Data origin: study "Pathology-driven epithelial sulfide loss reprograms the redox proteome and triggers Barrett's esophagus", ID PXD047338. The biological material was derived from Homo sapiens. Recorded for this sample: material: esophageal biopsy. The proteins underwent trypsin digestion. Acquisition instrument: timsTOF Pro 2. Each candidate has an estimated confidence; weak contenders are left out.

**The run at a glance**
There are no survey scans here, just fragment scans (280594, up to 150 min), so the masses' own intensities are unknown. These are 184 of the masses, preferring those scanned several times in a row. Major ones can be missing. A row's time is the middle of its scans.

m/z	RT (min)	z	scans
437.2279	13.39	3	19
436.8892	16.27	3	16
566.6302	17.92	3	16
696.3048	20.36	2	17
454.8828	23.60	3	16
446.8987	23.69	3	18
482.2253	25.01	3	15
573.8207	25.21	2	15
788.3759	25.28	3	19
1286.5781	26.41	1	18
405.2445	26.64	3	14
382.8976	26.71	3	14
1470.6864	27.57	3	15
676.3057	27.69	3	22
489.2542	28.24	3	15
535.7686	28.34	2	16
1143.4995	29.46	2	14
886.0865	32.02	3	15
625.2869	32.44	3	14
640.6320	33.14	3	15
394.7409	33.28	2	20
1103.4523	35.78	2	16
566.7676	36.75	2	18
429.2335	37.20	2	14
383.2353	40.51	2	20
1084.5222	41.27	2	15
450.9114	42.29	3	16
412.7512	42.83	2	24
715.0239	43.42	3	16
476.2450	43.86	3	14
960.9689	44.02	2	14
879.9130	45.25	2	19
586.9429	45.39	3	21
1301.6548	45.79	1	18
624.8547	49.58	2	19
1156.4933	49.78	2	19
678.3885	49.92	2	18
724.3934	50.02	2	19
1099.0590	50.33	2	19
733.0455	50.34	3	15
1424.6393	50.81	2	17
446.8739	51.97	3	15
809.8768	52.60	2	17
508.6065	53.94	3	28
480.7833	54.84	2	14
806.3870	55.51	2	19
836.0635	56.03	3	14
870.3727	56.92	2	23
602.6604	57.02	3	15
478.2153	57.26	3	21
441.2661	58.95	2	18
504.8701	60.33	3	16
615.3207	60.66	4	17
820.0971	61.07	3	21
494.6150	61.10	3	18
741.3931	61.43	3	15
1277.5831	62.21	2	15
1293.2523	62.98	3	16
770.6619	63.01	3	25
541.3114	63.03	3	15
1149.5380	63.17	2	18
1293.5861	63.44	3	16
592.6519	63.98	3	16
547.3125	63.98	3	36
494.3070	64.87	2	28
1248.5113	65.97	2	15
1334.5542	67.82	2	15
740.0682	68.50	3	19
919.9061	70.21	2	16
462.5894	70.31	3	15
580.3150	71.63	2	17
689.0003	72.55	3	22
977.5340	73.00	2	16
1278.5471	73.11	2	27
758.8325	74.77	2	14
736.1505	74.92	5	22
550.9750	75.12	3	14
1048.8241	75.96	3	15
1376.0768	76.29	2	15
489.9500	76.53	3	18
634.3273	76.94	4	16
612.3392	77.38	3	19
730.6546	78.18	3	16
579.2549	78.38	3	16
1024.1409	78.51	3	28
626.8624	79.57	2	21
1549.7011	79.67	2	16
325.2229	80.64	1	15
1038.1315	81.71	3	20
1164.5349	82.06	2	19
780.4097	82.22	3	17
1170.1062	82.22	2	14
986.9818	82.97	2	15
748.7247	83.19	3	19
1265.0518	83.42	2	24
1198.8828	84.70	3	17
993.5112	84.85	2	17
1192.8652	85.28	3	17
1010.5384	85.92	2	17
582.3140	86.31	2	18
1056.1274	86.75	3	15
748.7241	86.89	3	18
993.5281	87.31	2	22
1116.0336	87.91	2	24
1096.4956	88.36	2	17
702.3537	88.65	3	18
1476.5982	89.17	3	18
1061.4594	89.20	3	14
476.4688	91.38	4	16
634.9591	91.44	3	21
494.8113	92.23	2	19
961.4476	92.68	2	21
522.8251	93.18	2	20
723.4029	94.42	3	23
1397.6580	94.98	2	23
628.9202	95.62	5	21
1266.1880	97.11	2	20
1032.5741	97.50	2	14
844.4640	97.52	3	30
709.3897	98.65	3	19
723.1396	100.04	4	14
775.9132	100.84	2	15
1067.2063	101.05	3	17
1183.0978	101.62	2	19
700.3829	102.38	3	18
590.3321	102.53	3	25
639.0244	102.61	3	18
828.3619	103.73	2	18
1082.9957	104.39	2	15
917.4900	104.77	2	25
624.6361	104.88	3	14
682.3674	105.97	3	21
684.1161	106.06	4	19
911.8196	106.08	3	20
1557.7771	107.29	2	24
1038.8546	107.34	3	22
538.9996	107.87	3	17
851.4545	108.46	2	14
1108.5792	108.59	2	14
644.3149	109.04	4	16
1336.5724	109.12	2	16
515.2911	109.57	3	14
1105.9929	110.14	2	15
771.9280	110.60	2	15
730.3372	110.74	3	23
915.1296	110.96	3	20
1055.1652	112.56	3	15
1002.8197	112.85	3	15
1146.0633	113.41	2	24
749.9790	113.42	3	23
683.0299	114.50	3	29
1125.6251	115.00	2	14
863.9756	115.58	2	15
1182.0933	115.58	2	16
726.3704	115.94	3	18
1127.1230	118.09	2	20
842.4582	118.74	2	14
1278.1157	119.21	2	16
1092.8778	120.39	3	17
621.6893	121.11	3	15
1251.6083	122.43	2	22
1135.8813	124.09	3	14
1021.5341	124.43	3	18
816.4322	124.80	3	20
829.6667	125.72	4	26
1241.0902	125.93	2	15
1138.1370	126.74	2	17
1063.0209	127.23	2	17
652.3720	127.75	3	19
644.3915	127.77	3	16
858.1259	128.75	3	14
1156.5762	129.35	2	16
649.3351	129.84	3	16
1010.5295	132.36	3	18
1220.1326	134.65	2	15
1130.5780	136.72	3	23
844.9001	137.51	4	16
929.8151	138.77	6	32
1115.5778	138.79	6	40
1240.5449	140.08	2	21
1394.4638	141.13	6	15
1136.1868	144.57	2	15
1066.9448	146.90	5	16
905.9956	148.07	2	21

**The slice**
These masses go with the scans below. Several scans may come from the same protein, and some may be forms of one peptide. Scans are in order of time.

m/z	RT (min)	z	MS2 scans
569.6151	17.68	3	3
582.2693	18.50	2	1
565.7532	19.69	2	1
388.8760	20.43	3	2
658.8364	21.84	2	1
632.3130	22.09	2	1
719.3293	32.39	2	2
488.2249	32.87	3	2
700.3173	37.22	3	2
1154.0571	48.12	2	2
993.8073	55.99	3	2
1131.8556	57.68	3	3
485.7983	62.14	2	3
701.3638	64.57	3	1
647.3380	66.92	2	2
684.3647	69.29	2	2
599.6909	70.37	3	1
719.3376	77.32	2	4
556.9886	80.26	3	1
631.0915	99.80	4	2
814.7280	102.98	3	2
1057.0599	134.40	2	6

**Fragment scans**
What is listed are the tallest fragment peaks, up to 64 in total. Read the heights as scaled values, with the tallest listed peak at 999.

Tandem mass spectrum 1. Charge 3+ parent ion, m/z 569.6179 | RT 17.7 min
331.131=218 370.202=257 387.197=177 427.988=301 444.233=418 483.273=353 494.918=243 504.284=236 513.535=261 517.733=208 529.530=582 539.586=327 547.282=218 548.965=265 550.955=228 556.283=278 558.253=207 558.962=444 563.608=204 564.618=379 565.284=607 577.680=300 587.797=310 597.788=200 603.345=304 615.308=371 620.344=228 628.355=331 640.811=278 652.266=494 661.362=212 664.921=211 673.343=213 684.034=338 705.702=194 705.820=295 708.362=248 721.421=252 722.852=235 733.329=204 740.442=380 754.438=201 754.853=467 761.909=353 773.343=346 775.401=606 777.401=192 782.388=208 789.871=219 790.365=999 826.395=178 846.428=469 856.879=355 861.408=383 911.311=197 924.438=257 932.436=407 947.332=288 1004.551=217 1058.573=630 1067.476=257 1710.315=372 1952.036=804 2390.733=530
Matched peaks:
- 547.282: y4+
- 790.365: y6+
- 861.408: y7+
- 932.436: y8+
- 789.871: y14++
- 628.355: b6+
- 775.401: b7+
- 846.428: b8+
- 773.343: y6-NH3+
- 563.608: prec-H2O+++
Putative peptide: KAVESLM[Oxidation]AANEEKDR 90%
Source protein: Liprin-beta-1 (PPFIBP1, Q86W92)

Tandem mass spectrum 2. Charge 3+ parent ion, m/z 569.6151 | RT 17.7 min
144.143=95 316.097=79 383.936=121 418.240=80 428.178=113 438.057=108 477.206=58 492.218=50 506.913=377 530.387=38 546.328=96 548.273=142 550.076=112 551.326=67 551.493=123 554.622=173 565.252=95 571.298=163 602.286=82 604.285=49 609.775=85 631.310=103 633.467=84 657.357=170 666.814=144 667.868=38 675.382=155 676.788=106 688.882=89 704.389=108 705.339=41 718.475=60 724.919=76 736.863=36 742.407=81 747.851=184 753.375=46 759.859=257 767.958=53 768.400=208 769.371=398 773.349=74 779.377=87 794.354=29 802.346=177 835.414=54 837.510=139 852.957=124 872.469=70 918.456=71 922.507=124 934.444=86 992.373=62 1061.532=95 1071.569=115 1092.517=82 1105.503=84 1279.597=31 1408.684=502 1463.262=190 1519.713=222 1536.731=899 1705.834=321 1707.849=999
Matched peaks:
- 418.240: y3+
- 546.328: y4+
- 675.382: y5+
- 918.456: y7+
- 604.285: y10++
- 1536.731: y13+
- 657.357: y5-H2O+
- 1519.713: y13-NH3+
- 759.859: y13-H2O++
Putative peptide: AVESLM[Oxidation]AANEEKDRK 90%
Source protein: Liprin-beta-1 (PPFIBP1, Q86W92)

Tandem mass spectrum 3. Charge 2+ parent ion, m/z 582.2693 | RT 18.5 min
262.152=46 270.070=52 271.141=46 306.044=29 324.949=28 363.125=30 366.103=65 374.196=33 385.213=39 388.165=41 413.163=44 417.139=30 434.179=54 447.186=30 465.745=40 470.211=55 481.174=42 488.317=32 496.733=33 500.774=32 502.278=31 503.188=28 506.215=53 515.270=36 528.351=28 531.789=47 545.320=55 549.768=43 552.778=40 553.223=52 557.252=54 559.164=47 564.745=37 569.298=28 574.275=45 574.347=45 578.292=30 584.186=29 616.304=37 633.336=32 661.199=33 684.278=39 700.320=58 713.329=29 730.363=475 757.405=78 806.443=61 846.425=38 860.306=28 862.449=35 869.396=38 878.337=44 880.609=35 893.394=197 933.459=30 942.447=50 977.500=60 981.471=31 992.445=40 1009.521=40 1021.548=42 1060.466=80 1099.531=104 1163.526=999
Matched peaks:
- 262.152: y2+
- 730.363: y6+
- 893.394: y7+
- 992.445: y8+
- 496.733: y8++
- 271.141: b3+
- 434.179: b4+
- 713.329: y6-NH3+
- 417.139: b4-NH3+
- 1163.526: prec+
Putative peptide: NGVM[Dioxidation]PSHFSR 35%
Source protein: Small ribosomal subunit protein eS19 (RPS19, P39019), if the peptide is right

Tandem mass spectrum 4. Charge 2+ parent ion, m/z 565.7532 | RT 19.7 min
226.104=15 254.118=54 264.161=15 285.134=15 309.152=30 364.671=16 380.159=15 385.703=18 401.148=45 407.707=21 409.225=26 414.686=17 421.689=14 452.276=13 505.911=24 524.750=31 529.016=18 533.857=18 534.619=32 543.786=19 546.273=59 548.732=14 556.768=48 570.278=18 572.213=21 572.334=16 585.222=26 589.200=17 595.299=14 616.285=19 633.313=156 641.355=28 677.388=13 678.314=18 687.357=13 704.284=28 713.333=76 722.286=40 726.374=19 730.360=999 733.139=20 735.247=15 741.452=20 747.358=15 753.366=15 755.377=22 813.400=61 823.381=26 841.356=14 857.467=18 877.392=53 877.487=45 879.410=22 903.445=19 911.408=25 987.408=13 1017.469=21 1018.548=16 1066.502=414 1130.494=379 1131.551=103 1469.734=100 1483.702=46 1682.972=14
Matched peaks:
- 409.225: y3+
- 546.273: y4+
- 633.313: y5+
- 730.360: y6+
- 877.392: y7+
- 254.118: b3+
- 401.148: b4+
- 722.286: b7+
- 616.285: y5-NH3+
- 713.333: y6-NH3+
- 813.400: y7-CH4SO+
- 704.284: b7-H2O+
- 1130.494: prec+
- 285.134: internal-HF
Putative peptide: N[Ammonia-loss]GVM[Oxidation]PSHFSR 70%
Source protein: Small ribosomal subunit protein eS19 (RPS19, P39019), if the peptide is right

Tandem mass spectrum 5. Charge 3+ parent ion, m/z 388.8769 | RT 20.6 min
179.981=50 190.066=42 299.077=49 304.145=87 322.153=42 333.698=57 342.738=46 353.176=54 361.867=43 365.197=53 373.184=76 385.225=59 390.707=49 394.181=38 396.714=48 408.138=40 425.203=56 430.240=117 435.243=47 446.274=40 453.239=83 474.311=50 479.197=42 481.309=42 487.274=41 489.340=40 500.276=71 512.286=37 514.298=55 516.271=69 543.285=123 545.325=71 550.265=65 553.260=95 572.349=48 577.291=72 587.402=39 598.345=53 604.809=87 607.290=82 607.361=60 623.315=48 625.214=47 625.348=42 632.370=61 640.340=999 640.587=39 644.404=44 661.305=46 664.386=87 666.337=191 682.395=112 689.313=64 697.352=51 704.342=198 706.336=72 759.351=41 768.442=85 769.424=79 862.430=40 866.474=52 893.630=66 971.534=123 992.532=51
Matched peaks:
- 322.153: y2+
- 550.265: y4+
- 607.290: y5+
- 304.145: y5++
- 704.342: y6+
- 373.184: y3-CH4SO+
- 543.285: y5-CH4SO+
- 640.340: y6-CH4SO+
- 598.345: b6-NH3+
Putative peptide: KGFKPGLDM[Oxidation]R 90%
Source protein: Liprin-beta-1 (PPFIBP1, Q86W92)

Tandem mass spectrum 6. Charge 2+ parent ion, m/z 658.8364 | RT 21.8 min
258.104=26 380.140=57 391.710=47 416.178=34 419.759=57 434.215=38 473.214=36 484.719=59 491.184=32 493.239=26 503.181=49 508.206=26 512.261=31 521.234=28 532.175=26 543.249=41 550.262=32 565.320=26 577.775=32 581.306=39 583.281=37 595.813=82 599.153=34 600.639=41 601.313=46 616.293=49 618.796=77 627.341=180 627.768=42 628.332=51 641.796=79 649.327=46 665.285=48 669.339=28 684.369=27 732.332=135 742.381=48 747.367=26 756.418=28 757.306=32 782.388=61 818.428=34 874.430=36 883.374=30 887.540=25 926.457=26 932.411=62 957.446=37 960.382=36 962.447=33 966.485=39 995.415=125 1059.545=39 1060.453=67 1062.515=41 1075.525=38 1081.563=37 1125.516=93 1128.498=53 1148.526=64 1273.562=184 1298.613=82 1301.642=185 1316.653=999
Matched peaks:
- 782.388: b7+
- 966.485: b9+
- 512.261: b10++
Putative peptide: REPVGQDALGM[Oxidation]K 55%
Source protein: Neurogenic locus notch homolog protein 3 (NOTCH3, Q9UM47), if the peptide is right

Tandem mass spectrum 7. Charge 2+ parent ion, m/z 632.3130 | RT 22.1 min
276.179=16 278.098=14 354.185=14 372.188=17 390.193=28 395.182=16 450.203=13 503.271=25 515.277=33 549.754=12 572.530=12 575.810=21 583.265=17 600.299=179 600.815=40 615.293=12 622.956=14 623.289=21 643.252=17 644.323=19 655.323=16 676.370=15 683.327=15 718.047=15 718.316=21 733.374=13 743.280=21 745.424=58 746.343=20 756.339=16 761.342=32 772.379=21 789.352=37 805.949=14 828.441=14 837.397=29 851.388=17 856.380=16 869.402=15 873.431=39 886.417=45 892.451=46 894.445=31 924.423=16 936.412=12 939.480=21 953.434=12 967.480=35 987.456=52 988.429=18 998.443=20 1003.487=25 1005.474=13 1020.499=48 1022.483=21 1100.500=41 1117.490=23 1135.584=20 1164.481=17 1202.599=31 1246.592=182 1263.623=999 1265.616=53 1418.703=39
Matched peaks:
- 390.193: y3+
- 892.451: y7+
- 1020.499: y8+
- 372.188: b3+
- 761.342: b6+
- 1003.487: b8+
- 828.441: y7-CH4SO+
- 939.480: b8-CH4SO+
- 1100.500: b9-NH3+
- 1263.623: prec+
Putative peptide: DKQM[Oxidation]ELLENK 65%
Source protein: Protein HTATIP2 (HTATIP2, Q9BUP3), if the peptide is right

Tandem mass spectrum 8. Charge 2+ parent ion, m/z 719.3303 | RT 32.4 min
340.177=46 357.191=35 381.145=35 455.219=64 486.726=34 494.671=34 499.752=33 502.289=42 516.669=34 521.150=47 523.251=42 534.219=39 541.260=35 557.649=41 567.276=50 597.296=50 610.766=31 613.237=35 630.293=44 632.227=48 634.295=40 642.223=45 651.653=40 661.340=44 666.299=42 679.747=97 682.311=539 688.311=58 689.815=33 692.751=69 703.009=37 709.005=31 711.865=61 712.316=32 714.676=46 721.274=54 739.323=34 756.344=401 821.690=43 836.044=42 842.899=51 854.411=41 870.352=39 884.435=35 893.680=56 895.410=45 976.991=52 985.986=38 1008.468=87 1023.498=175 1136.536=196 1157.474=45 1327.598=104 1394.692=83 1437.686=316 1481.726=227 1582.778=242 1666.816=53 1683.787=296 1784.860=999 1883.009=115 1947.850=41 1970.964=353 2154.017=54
Matched peaks:
- 756.344: y7+
- 1023.498: y10+
- 682.311: b8+
- 1008.468: b11+
- 1136.536: b12+
- 739.323: y7-NH3+
- 455.219: internal-PTQQ
Putative peptide: GGQGDPAVPTQQPAD 60%
Source protein: Zinc finger protein 185 (ZNF185, O15231), if the peptide is right

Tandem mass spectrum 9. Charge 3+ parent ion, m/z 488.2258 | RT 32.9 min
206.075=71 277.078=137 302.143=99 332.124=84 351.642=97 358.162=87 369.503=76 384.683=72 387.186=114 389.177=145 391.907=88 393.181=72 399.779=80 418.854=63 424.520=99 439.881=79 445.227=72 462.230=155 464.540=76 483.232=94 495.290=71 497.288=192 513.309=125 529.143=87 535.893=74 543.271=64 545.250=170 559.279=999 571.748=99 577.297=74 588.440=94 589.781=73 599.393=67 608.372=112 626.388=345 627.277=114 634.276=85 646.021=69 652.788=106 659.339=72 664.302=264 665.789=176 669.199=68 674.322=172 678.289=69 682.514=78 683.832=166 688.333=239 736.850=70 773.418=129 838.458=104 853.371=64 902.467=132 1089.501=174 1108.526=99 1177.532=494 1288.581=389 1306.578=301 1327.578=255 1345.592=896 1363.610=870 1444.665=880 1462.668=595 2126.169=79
Matched peaks: no ion series assigned
Putative peptide: no peptide assigned

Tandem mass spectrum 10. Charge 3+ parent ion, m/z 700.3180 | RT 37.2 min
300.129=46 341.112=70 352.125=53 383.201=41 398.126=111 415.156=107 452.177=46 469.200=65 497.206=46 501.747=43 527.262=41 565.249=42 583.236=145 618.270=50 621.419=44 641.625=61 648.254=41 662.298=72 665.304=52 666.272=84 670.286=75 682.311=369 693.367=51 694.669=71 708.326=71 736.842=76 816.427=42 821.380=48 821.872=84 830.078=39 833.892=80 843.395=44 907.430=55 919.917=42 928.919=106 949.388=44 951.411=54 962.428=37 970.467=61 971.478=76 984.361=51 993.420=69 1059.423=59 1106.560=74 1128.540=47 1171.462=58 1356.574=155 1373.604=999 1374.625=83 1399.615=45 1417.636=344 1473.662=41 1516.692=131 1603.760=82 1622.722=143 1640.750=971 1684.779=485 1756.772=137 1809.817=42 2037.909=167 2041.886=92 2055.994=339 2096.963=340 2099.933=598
Matched peaks:
- 993.420: y9+
- 497.206: y9++
- 1417.636: y13+
- 1516.692: y14+
- 1684.779: y16+
- 928.919: y18++
- 662.298: y19+++
- 2041.886: y20+
- 300.129: b4+
- 415.156: b5+
- 583.236: b7+
- 682.311: b8+
- 383.201: y3-H2O+
- 1399.615: y13-H2O+
- 833.892: y16-H2O++
- 919.917: y18-H2O++
- 398.126: b5-NH3+
Putative peptide: GGQGDPAVPAQQPADPSTPER, carrying an aluminium ion in place of three protons (+23.958 Da) at an undetermined site 40%
Source protein: Zinc finger protein 185 (ZNF185, O15231), if the peptide is right

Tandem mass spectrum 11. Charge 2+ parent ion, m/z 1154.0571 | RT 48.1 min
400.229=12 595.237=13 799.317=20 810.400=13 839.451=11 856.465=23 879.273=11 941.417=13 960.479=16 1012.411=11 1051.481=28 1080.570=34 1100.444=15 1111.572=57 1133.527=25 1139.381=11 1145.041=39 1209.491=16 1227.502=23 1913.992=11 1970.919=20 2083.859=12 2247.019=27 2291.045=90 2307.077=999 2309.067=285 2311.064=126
Matched peaks:
- 400.229: y4+
- 1080.570: y11+
- 960.479: y21++
- 799.317: b8+
- 1012.411: b11+
- 1227.502: b13+
- 810.400: y17-H2O++
- 595.237: b6-H2O+
- 1209.491: b13-H2O+
- 1145.041: prec-H2O++
- 2307.077: prec+
Putative peptide: EEEGPAGEAAASQPQAPTSVPGAR 60%
Source protein: DNA polymerase epsilon subunit 4 (POLE4, Q9NR33), if the peptide is right

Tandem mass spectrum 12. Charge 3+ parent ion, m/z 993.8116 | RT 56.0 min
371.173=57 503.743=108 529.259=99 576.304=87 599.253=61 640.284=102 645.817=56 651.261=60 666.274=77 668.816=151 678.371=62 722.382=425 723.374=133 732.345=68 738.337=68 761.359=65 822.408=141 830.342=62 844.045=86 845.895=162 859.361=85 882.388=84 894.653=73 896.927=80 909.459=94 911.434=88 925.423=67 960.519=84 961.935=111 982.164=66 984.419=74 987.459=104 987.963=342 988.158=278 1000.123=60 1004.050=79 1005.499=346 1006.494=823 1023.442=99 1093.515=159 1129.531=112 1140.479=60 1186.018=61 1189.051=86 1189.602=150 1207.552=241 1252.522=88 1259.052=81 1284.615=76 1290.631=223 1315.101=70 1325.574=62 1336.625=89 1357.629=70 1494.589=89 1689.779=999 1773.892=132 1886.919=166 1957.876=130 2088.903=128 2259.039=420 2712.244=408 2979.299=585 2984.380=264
Matched peaks:
- 822.408: y7+
- 1006.494: y9+
- 503.743: y9++
- 1093.515: y10+
- 1207.552: y11+
- 732.345: y13++
- 1689.779: y15+
- 987.963: y18++
- 1129.531: y21++
- 2712.244: y25+
- 722.382: b7+
- 1005.499: b10+
- 1189.602: b12+
- 1290.631: b13+
- 1957.876: y18-NH3+
- 576.304: b6-H2O+
Putative peptide: PAVPTQQPADPSTPEQQNSPSGSEQFVR 90%
Source protein: Zinc finger protein 185 (ZNF185, O15231)

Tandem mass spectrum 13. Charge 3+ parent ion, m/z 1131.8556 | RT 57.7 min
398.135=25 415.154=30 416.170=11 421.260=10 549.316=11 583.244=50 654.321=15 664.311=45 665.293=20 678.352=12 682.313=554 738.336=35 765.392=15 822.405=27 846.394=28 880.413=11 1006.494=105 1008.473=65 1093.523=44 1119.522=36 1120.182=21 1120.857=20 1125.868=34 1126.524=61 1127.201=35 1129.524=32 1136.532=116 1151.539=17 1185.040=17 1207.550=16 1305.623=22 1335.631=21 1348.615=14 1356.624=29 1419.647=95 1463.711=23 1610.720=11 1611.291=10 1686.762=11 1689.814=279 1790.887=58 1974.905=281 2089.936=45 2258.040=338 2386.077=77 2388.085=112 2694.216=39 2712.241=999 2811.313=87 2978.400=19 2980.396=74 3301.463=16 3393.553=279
Relative to scan 12, the neutral mass is about 414.13 Da heavier. The peaks in common include scan 12's y7+, y9+, y10+, y11+, y15+, y21++ and y25+. Shifted by that mass: scan 12's b7+ to 1136.532 (b12+ here), b10+ to 1419.647 (b15+ here).
Matched peaks:
- 421.260: y3+
- 549.316: y4+
- 678.352: y5+
- 765.392: y6+
- 822.405: y7+
- 1006.494: y9+
- 1093.523: y10+
- 1207.550: y11+
- 1335.631: y12+
- 1463.711: y13+
- 1689.814: y15+
- 1974.905: y18+
- 2089.936: y19+
- 2258.040: y21+
- 1129.524: y21++
- 2386.077: y22+
- 2712.241: y25+
- 1356.624: y25++
- 2811.313: y26+
- 415.154: b5+
- 583.244: b7+
- 682.313: b8+
- 880.413: b10+
- 1008.473: b11+
- 1136.532: b12+
- 1419.647: b15+
- 2388.085: b24+
- 1185.040: y22-NH3++
- 2694.216: y25-H2O+
- 398.135: b5-NH3+
- 664.311: b8-H2O+
- 665.293: b8-NH3+
- 1119.522: b12-NH3+
- 1686.762: b18-H2O+
- 654.321: a8+
- 1125.868: prec-H2O+++
- 3393.553: prec+
Putative peptide: GGQGDPAVPTQQPADPSTPEQQNSPSGSEQFVR 99%
Source protein: Zinc finger protein 185 (ZNF185, O15231)

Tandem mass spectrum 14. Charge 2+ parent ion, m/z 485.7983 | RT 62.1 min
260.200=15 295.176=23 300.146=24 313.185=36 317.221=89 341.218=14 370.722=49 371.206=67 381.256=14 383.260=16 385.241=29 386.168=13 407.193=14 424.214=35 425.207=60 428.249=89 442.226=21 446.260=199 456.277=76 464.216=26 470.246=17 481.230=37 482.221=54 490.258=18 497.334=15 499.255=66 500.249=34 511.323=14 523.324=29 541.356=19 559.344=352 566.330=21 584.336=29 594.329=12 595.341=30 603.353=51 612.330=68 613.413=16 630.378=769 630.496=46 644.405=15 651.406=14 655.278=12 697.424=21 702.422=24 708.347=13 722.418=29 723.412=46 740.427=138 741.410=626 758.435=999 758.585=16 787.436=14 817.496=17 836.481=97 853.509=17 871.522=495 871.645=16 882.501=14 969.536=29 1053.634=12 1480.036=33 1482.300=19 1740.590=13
Matched peaks:
- 260.200: y2+
- 317.221: y3+
- 446.260: y4+
- 559.344: y5+
- 630.378: y6+
- 758.435: y7+
- 871.522: y8+
- 341.218: b3+
- 428.249: y4-H2O+
- 740.427: y7-H2O+
- 741.410: y7-NH3+
- 370.722: y7-H2O++
- 371.206: y7-NH3++
- 853.509: y8-H2O+
- 313.185: internal-LQA
- 442.226: internal-QALE
Putative peptide: VLQALEGLK 99%
Source protein: Small ribosomal subunit protein eS19 (RPS19, P39019)

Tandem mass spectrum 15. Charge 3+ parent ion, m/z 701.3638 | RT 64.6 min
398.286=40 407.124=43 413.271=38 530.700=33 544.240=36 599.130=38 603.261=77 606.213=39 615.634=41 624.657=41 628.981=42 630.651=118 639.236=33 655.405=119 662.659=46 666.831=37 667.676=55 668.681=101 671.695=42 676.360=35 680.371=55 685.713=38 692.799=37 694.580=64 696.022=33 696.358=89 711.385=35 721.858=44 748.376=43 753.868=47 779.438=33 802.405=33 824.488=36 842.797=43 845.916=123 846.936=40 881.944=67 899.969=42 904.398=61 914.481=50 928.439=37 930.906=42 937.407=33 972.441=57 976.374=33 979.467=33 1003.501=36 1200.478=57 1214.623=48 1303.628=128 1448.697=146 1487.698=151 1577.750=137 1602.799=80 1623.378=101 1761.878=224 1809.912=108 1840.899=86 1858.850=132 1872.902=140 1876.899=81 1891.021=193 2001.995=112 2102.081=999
Relative to scan 14, the neutral mass is about 1131.49 Da heavier. Shifted by that mass: scan 14's y3+ to 1448.697 (y13+ here), y4+ to 1577.750 (y14+ here), y6+ to 1761.878 (y16+ here).
Matched peaks:
- 904.398: y8+
- 696.358: y12++
- 1448.697: y13+
- 1577.750: y14+
- 845.916: y15++
- 1761.878: y16+
- 630.651: y17+++
- 824.488: b8+
- 1872.902: y17-NH3+
- 2102.081: prec+
Putative peptide: VLQALEGLKM[Oxidation]VEKDQDGGR 90%
Source protein: Small ribosomal subunit protein eS19 (RPS19, P39019)

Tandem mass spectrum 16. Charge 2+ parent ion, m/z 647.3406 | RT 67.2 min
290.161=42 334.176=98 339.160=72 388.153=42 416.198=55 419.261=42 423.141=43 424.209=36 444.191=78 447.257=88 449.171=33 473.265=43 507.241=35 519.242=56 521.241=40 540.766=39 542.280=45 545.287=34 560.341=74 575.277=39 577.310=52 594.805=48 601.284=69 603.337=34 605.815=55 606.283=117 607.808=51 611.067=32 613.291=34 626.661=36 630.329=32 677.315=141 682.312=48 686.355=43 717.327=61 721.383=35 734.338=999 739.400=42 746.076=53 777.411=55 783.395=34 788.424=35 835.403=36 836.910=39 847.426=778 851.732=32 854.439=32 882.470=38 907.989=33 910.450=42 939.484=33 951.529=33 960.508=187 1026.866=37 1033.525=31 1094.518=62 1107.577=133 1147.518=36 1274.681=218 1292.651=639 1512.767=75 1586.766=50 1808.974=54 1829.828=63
Matched peaks:
- 519.242: y5+
- 606.283: y6+
- 677.315: y7+
- 339.160: y7++
- 734.338: y8+
- 847.426: y9+
- 424.209: y9++
- 960.508: y10+
- 1107.577: y11+
- 334.176: b3+
- 447.257: b4+
- 560.341: b5+
- 717.327: y8-NH3+
- 545.287: y11-H2O++
- 419.261: a4+
Putative peptide: SVFILGASGETGR 99%
Source protein: Protein HTATIP2 (HTATIP2, Q9BUP3)

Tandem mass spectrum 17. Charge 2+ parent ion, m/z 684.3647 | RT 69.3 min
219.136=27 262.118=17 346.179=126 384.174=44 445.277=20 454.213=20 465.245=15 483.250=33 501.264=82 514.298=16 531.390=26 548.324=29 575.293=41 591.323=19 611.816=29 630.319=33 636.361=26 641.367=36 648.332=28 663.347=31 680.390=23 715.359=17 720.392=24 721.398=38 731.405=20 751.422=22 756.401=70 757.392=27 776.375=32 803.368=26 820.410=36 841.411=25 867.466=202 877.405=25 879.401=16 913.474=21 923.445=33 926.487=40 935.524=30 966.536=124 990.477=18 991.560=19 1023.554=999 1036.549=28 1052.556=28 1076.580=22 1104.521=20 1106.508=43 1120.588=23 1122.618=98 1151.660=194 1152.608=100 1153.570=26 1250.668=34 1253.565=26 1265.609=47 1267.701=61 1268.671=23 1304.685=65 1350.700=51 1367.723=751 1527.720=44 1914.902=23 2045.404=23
Matched peaks:
- 445.277: y4+
- 720.392: y6+
- 867.466: y7+
- 966.536: y8+
- 1151.660: y10+
- 501.264: b5+
- 648.332: b6+
- 923.445: b8+
- 1036.549: b9+
- 483.250: b5-H2O+
- 630.319: b6-H2O+
- 1367.723: prec+
Putative peptide: TDGKVFQFLNAK 99%
Source protein: Large ribosomal subunit protein eL24 (RPL24, P83731)
Likely also present: M[Oxidation]VVPGLDGAQIPR, 2+, precursor 684.86. Ions: b3+ 346.179, y6+ 641.367, y7+ 756.401, y10+ 1023.554, y11+ 1122.618

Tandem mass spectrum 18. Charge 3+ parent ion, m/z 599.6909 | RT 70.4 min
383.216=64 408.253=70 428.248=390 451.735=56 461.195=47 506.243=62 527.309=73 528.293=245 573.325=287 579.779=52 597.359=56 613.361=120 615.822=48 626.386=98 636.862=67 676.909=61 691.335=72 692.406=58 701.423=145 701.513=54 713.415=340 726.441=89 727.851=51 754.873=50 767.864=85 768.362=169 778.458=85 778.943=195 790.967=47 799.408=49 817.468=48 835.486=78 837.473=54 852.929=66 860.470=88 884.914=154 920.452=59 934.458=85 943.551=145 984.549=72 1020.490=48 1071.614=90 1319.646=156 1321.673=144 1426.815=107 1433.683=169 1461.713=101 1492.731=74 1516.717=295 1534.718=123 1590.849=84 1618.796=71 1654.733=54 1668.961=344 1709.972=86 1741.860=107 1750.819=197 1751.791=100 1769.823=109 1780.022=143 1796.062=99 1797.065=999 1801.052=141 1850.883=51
Matched peaks:
- 573.325: y5+
- 701.423: y6+
- 943.551: y8+
- 1071.614: y9+
- 778.458: y14++
- 1668.961: y15+
- 613.361: b6+
- 726.441: b7+
- 676.909: b12++
- 428.248: y4-NH3+
- 527.309: y9-H2O++
- 837.473: b8-NH3+
- 817.468: b15-NH3++
Putative peptide: KLGINSLQELKQNIAK 99%
Source protein: Tumor protein D52 (TPD52, P55327)

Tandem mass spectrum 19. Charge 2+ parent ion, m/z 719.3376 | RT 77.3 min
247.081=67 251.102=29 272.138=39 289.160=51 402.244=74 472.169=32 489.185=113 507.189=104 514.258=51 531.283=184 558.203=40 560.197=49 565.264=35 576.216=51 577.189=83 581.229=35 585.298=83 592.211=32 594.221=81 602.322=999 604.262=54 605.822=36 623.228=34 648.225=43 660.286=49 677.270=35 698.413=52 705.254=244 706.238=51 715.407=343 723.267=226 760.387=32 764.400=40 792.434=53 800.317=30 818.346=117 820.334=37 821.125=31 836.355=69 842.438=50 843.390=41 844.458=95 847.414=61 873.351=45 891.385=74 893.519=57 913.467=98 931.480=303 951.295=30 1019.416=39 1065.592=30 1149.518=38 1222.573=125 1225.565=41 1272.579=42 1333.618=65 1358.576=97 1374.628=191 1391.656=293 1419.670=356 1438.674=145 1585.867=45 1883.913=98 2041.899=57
Matched peaks:
- 715.407: y6+
- 844.458: y7+
- 931.480: y8+
- 507.189: b5+
- 594.221: b6+
- 723.267: b7+
- 913.467: y8-H2O+
- 489.185: b5-H2O+
- 576.216: b6-H2O+
- 577.189: b6-NH3+
- 705.254: b7-H2O+
- 706.238: b7-NH3+
Putative peptide: M[Oxidation]GNTSSERAALER 90%
Source protein: 5'-AMP-activated protein kinase subunit beta-1 (PRKAB1, Q9Y478)

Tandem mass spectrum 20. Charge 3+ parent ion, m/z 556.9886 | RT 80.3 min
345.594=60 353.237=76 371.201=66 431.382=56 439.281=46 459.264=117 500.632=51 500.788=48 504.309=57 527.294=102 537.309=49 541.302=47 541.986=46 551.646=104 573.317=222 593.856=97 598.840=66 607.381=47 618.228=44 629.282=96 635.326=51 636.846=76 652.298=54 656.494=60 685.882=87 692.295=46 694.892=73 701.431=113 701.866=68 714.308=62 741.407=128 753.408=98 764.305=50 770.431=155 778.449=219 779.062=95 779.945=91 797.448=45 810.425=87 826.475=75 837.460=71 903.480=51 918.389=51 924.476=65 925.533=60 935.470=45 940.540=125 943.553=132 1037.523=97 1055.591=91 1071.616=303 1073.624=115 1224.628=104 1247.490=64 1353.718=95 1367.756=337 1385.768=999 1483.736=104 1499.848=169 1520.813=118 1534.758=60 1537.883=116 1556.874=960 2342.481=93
Against scan 18, the neutral mass is about 128.11 Da lighter. Shared peaks include that scan's y6+, y8+, y9+ and y14++.
Matched peaks:
- 701.431: y6+
- 943.553: y8+
- 1071.616: y9+
- 1385.768: y12+
- 778.449: y14++
- 925.533: y8-H2O+
- 1367.756: y12-H2O+
- 741.407: y13-NH3++
- 1537.883: y14-H2O+
- 837.460: b8-H2O+
- 753.408: b14-NH3++
- 371.201: internal-KQN
Putative peptide: LGINSLQELKQNIAK 90%
Source protein: Tumor protein D52 (TPD52, P55327)

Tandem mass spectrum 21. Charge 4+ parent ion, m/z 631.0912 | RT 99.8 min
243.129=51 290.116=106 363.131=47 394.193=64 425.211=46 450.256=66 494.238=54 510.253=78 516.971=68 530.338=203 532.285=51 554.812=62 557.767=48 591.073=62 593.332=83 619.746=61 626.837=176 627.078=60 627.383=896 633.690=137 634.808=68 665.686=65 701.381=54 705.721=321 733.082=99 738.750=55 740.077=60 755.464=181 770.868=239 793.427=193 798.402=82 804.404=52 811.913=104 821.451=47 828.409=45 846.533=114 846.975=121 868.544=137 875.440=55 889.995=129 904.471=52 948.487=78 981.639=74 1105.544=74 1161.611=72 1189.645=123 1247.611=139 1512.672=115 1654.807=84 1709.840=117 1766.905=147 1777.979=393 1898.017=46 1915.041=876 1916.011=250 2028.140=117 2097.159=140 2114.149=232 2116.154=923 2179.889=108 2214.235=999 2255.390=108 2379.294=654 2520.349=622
Matched peaks:
- 530.338: y4+
- 627.383: y5+
- 755.464: y6+
- 981.639: y8+
- 1777.979: y15+
- 593.332: y15+++
- 1915.041: y16+
- 2028.140: y17+
- 705.721: y18+++
- 2214.235: y19+
- 738.750: y19+++
- 770.868: b14++
- 1766.905: b16+
- 1898.017: y16-NH3+
- 2097.159: y18-H2O+
- 290.116: b3-H2O+
- 875.440: b16-NH3++
- 626.837: prec-NH3++++
- 425.211: internal-SIHS
- 532.285: internal-RDFL
Putative peptide: GSYVSIHSSGFRDFLLKPELLR 90%
Source protein: Spliceosome RNA helicase DDX39B (DDX39B, Q13838) (or a close relative)

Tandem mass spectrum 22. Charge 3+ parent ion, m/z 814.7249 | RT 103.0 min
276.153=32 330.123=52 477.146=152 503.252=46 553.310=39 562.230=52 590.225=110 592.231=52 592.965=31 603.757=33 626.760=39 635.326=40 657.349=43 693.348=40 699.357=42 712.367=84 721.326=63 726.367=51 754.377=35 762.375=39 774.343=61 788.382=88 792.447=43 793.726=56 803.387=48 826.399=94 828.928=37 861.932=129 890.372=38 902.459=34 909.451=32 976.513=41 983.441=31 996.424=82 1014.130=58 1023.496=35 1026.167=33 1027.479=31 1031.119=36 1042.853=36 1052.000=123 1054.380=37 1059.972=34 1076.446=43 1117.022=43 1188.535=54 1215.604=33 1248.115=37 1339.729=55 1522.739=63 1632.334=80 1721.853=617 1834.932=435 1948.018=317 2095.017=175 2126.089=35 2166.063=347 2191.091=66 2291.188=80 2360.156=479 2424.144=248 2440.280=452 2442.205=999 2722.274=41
Matched peaks:
- 276.153: y2+
- 996.424: y8+
- 726.367: y12++
- 1522.739: y13+
- 1721.853: y15+
- 1834.932: y16+
- 1948.018: y17+
- 2095.017: y18+
- 2166.063: y19+
- 721.326: b6+
- 909.451: y16-NH3++
- 477.146: b4-H2O+
- 590.225: b5-H2O+
- 774.343: b7-H2O+
Putative peptide: EM[Oxidation]AM[Oxidation]LIAQALQTINYGRDDEK 90%
Source protein: Inositol monophosphatase 2 (IMPA2, O14732)

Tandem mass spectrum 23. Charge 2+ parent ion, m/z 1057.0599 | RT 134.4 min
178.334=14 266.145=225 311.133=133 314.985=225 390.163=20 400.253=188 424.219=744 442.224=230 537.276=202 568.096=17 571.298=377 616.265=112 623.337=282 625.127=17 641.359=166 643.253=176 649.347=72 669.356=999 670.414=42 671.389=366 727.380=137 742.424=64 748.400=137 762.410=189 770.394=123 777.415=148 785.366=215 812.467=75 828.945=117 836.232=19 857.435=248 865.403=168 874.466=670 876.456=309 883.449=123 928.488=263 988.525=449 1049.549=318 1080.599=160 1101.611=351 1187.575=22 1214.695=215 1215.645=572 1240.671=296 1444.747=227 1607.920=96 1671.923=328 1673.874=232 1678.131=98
Matched peaks:
- 649.347: y5+
- 777.415: y6+
- 874.466: y7+
- 1101.611: y9+
- 1214.695: y10+
- 1444.747: y12+
- 1671.923: y14+
- 442.224: b4+
- 669.356: b6+
- 770.394: b7+
- 857.435: y7-NH3+
- 311.133: b3-H2O+
- 424.219: b4-H2O+
- 641.359: a6+
Putative peptide: [Acetyl]-AQSINITELNLPQLEM[Oxidation]LK 90%
Source protein: Prefoldin subunit 5 (PFDN5, Q99471)

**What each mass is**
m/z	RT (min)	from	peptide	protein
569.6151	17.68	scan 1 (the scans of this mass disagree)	KAVESLM[Oxidation]AANEEKDR	PPFIBP1
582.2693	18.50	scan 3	NGVM[Dioxidation]PSHFSR (only a guess)	RPS19, if the peptide is right
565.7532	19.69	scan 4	N[Ammonia-loss]GVM[Oxidation]PSHFSR (uncertain)	RPS19, if the peptide is right
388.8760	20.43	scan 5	KGFKPGLDM[Oxidation]R	PPFIBP1
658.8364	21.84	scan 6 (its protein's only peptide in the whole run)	REPVGQDALGM[Oxidation]K (uncertain)	NOTCH3, if the peptide is right (rests on one peptide)
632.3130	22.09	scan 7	DKQM[Oxidation]ELLENK (uncertain)	HTATIP2, if the peptide is right
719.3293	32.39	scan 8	GGQGDPAVPTQQPAD (uncertain)	ZNF185, if the peptide is right
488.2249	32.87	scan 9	unknown	-
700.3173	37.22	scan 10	GGQGDPAVPAQQPADPSTPER + an aluminium ion in place of three protons (+23.958 Da) (site open) (only a guess)	ZNF185, if the peptide is right
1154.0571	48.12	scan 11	EEEGPAGEAAASQPQAPTSVPGAR (uncertain)	POLE4, if the peptide is right
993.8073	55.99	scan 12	PAVPTQQPADPSTPEQQNSPSGSEQFVR	ZNF185
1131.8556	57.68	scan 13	GGQGDPAVPTQQPADPSTPEQQNSPSGSEQFVR	ZNF185
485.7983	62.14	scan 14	VLQALEGLK	RPS19
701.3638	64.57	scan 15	VLQALEGLKM[Oxidation]VEKDQDGGR	RPS19
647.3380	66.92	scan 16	SVFILGASGETGR	HTATIP2
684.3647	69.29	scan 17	TDGKVFQFLNAK	RPL24
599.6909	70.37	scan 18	KLGINSLQELKQNIAK	TPD52
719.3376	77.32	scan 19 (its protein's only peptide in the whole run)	M[Oxidation]GNTSSERAALER	PRKAB1 (rests on one peptide)
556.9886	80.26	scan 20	LGINSLQELKQNIAK	TPD52
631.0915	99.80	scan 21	GSYVSIHSSGFRDFLLKPELLR	DDX39B (or a close relative)
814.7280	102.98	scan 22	EM[Oxidation]AM[Oxidation]LIAQALQTINYGRDDEK	IMPA2
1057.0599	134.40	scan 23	[Acetyl]-AQSINITELNLPQLEM[Oxidation]LK	PFDN5

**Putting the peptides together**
- Scans 1, 2 and 5: 3 peptides of Liprin-beta-1 (PPFIBP1, Q86W92). These scans cover residues 310-325 and 940-949 of its 1011 residues.
- Scans 12 and 13: 2 peptides of Zinc finger protein 185 (ZNF185, O15231). These scans cover residues 496-528 of its 689 residues. Scans 8 and 10 may belong here too.
- Scans 14 and 15: 2 peptides of Small ribosomal subunit protein eS19 (RPS19, P39019). These scans cover residues 103-121 of its 145 residues. Scans 3 and 4 may belong here too.
- Scans 18 and 20: 2 peptides of Tumor protein D52 (TPD52, P55327). These scans cover residues 110-125 of its 224 residues.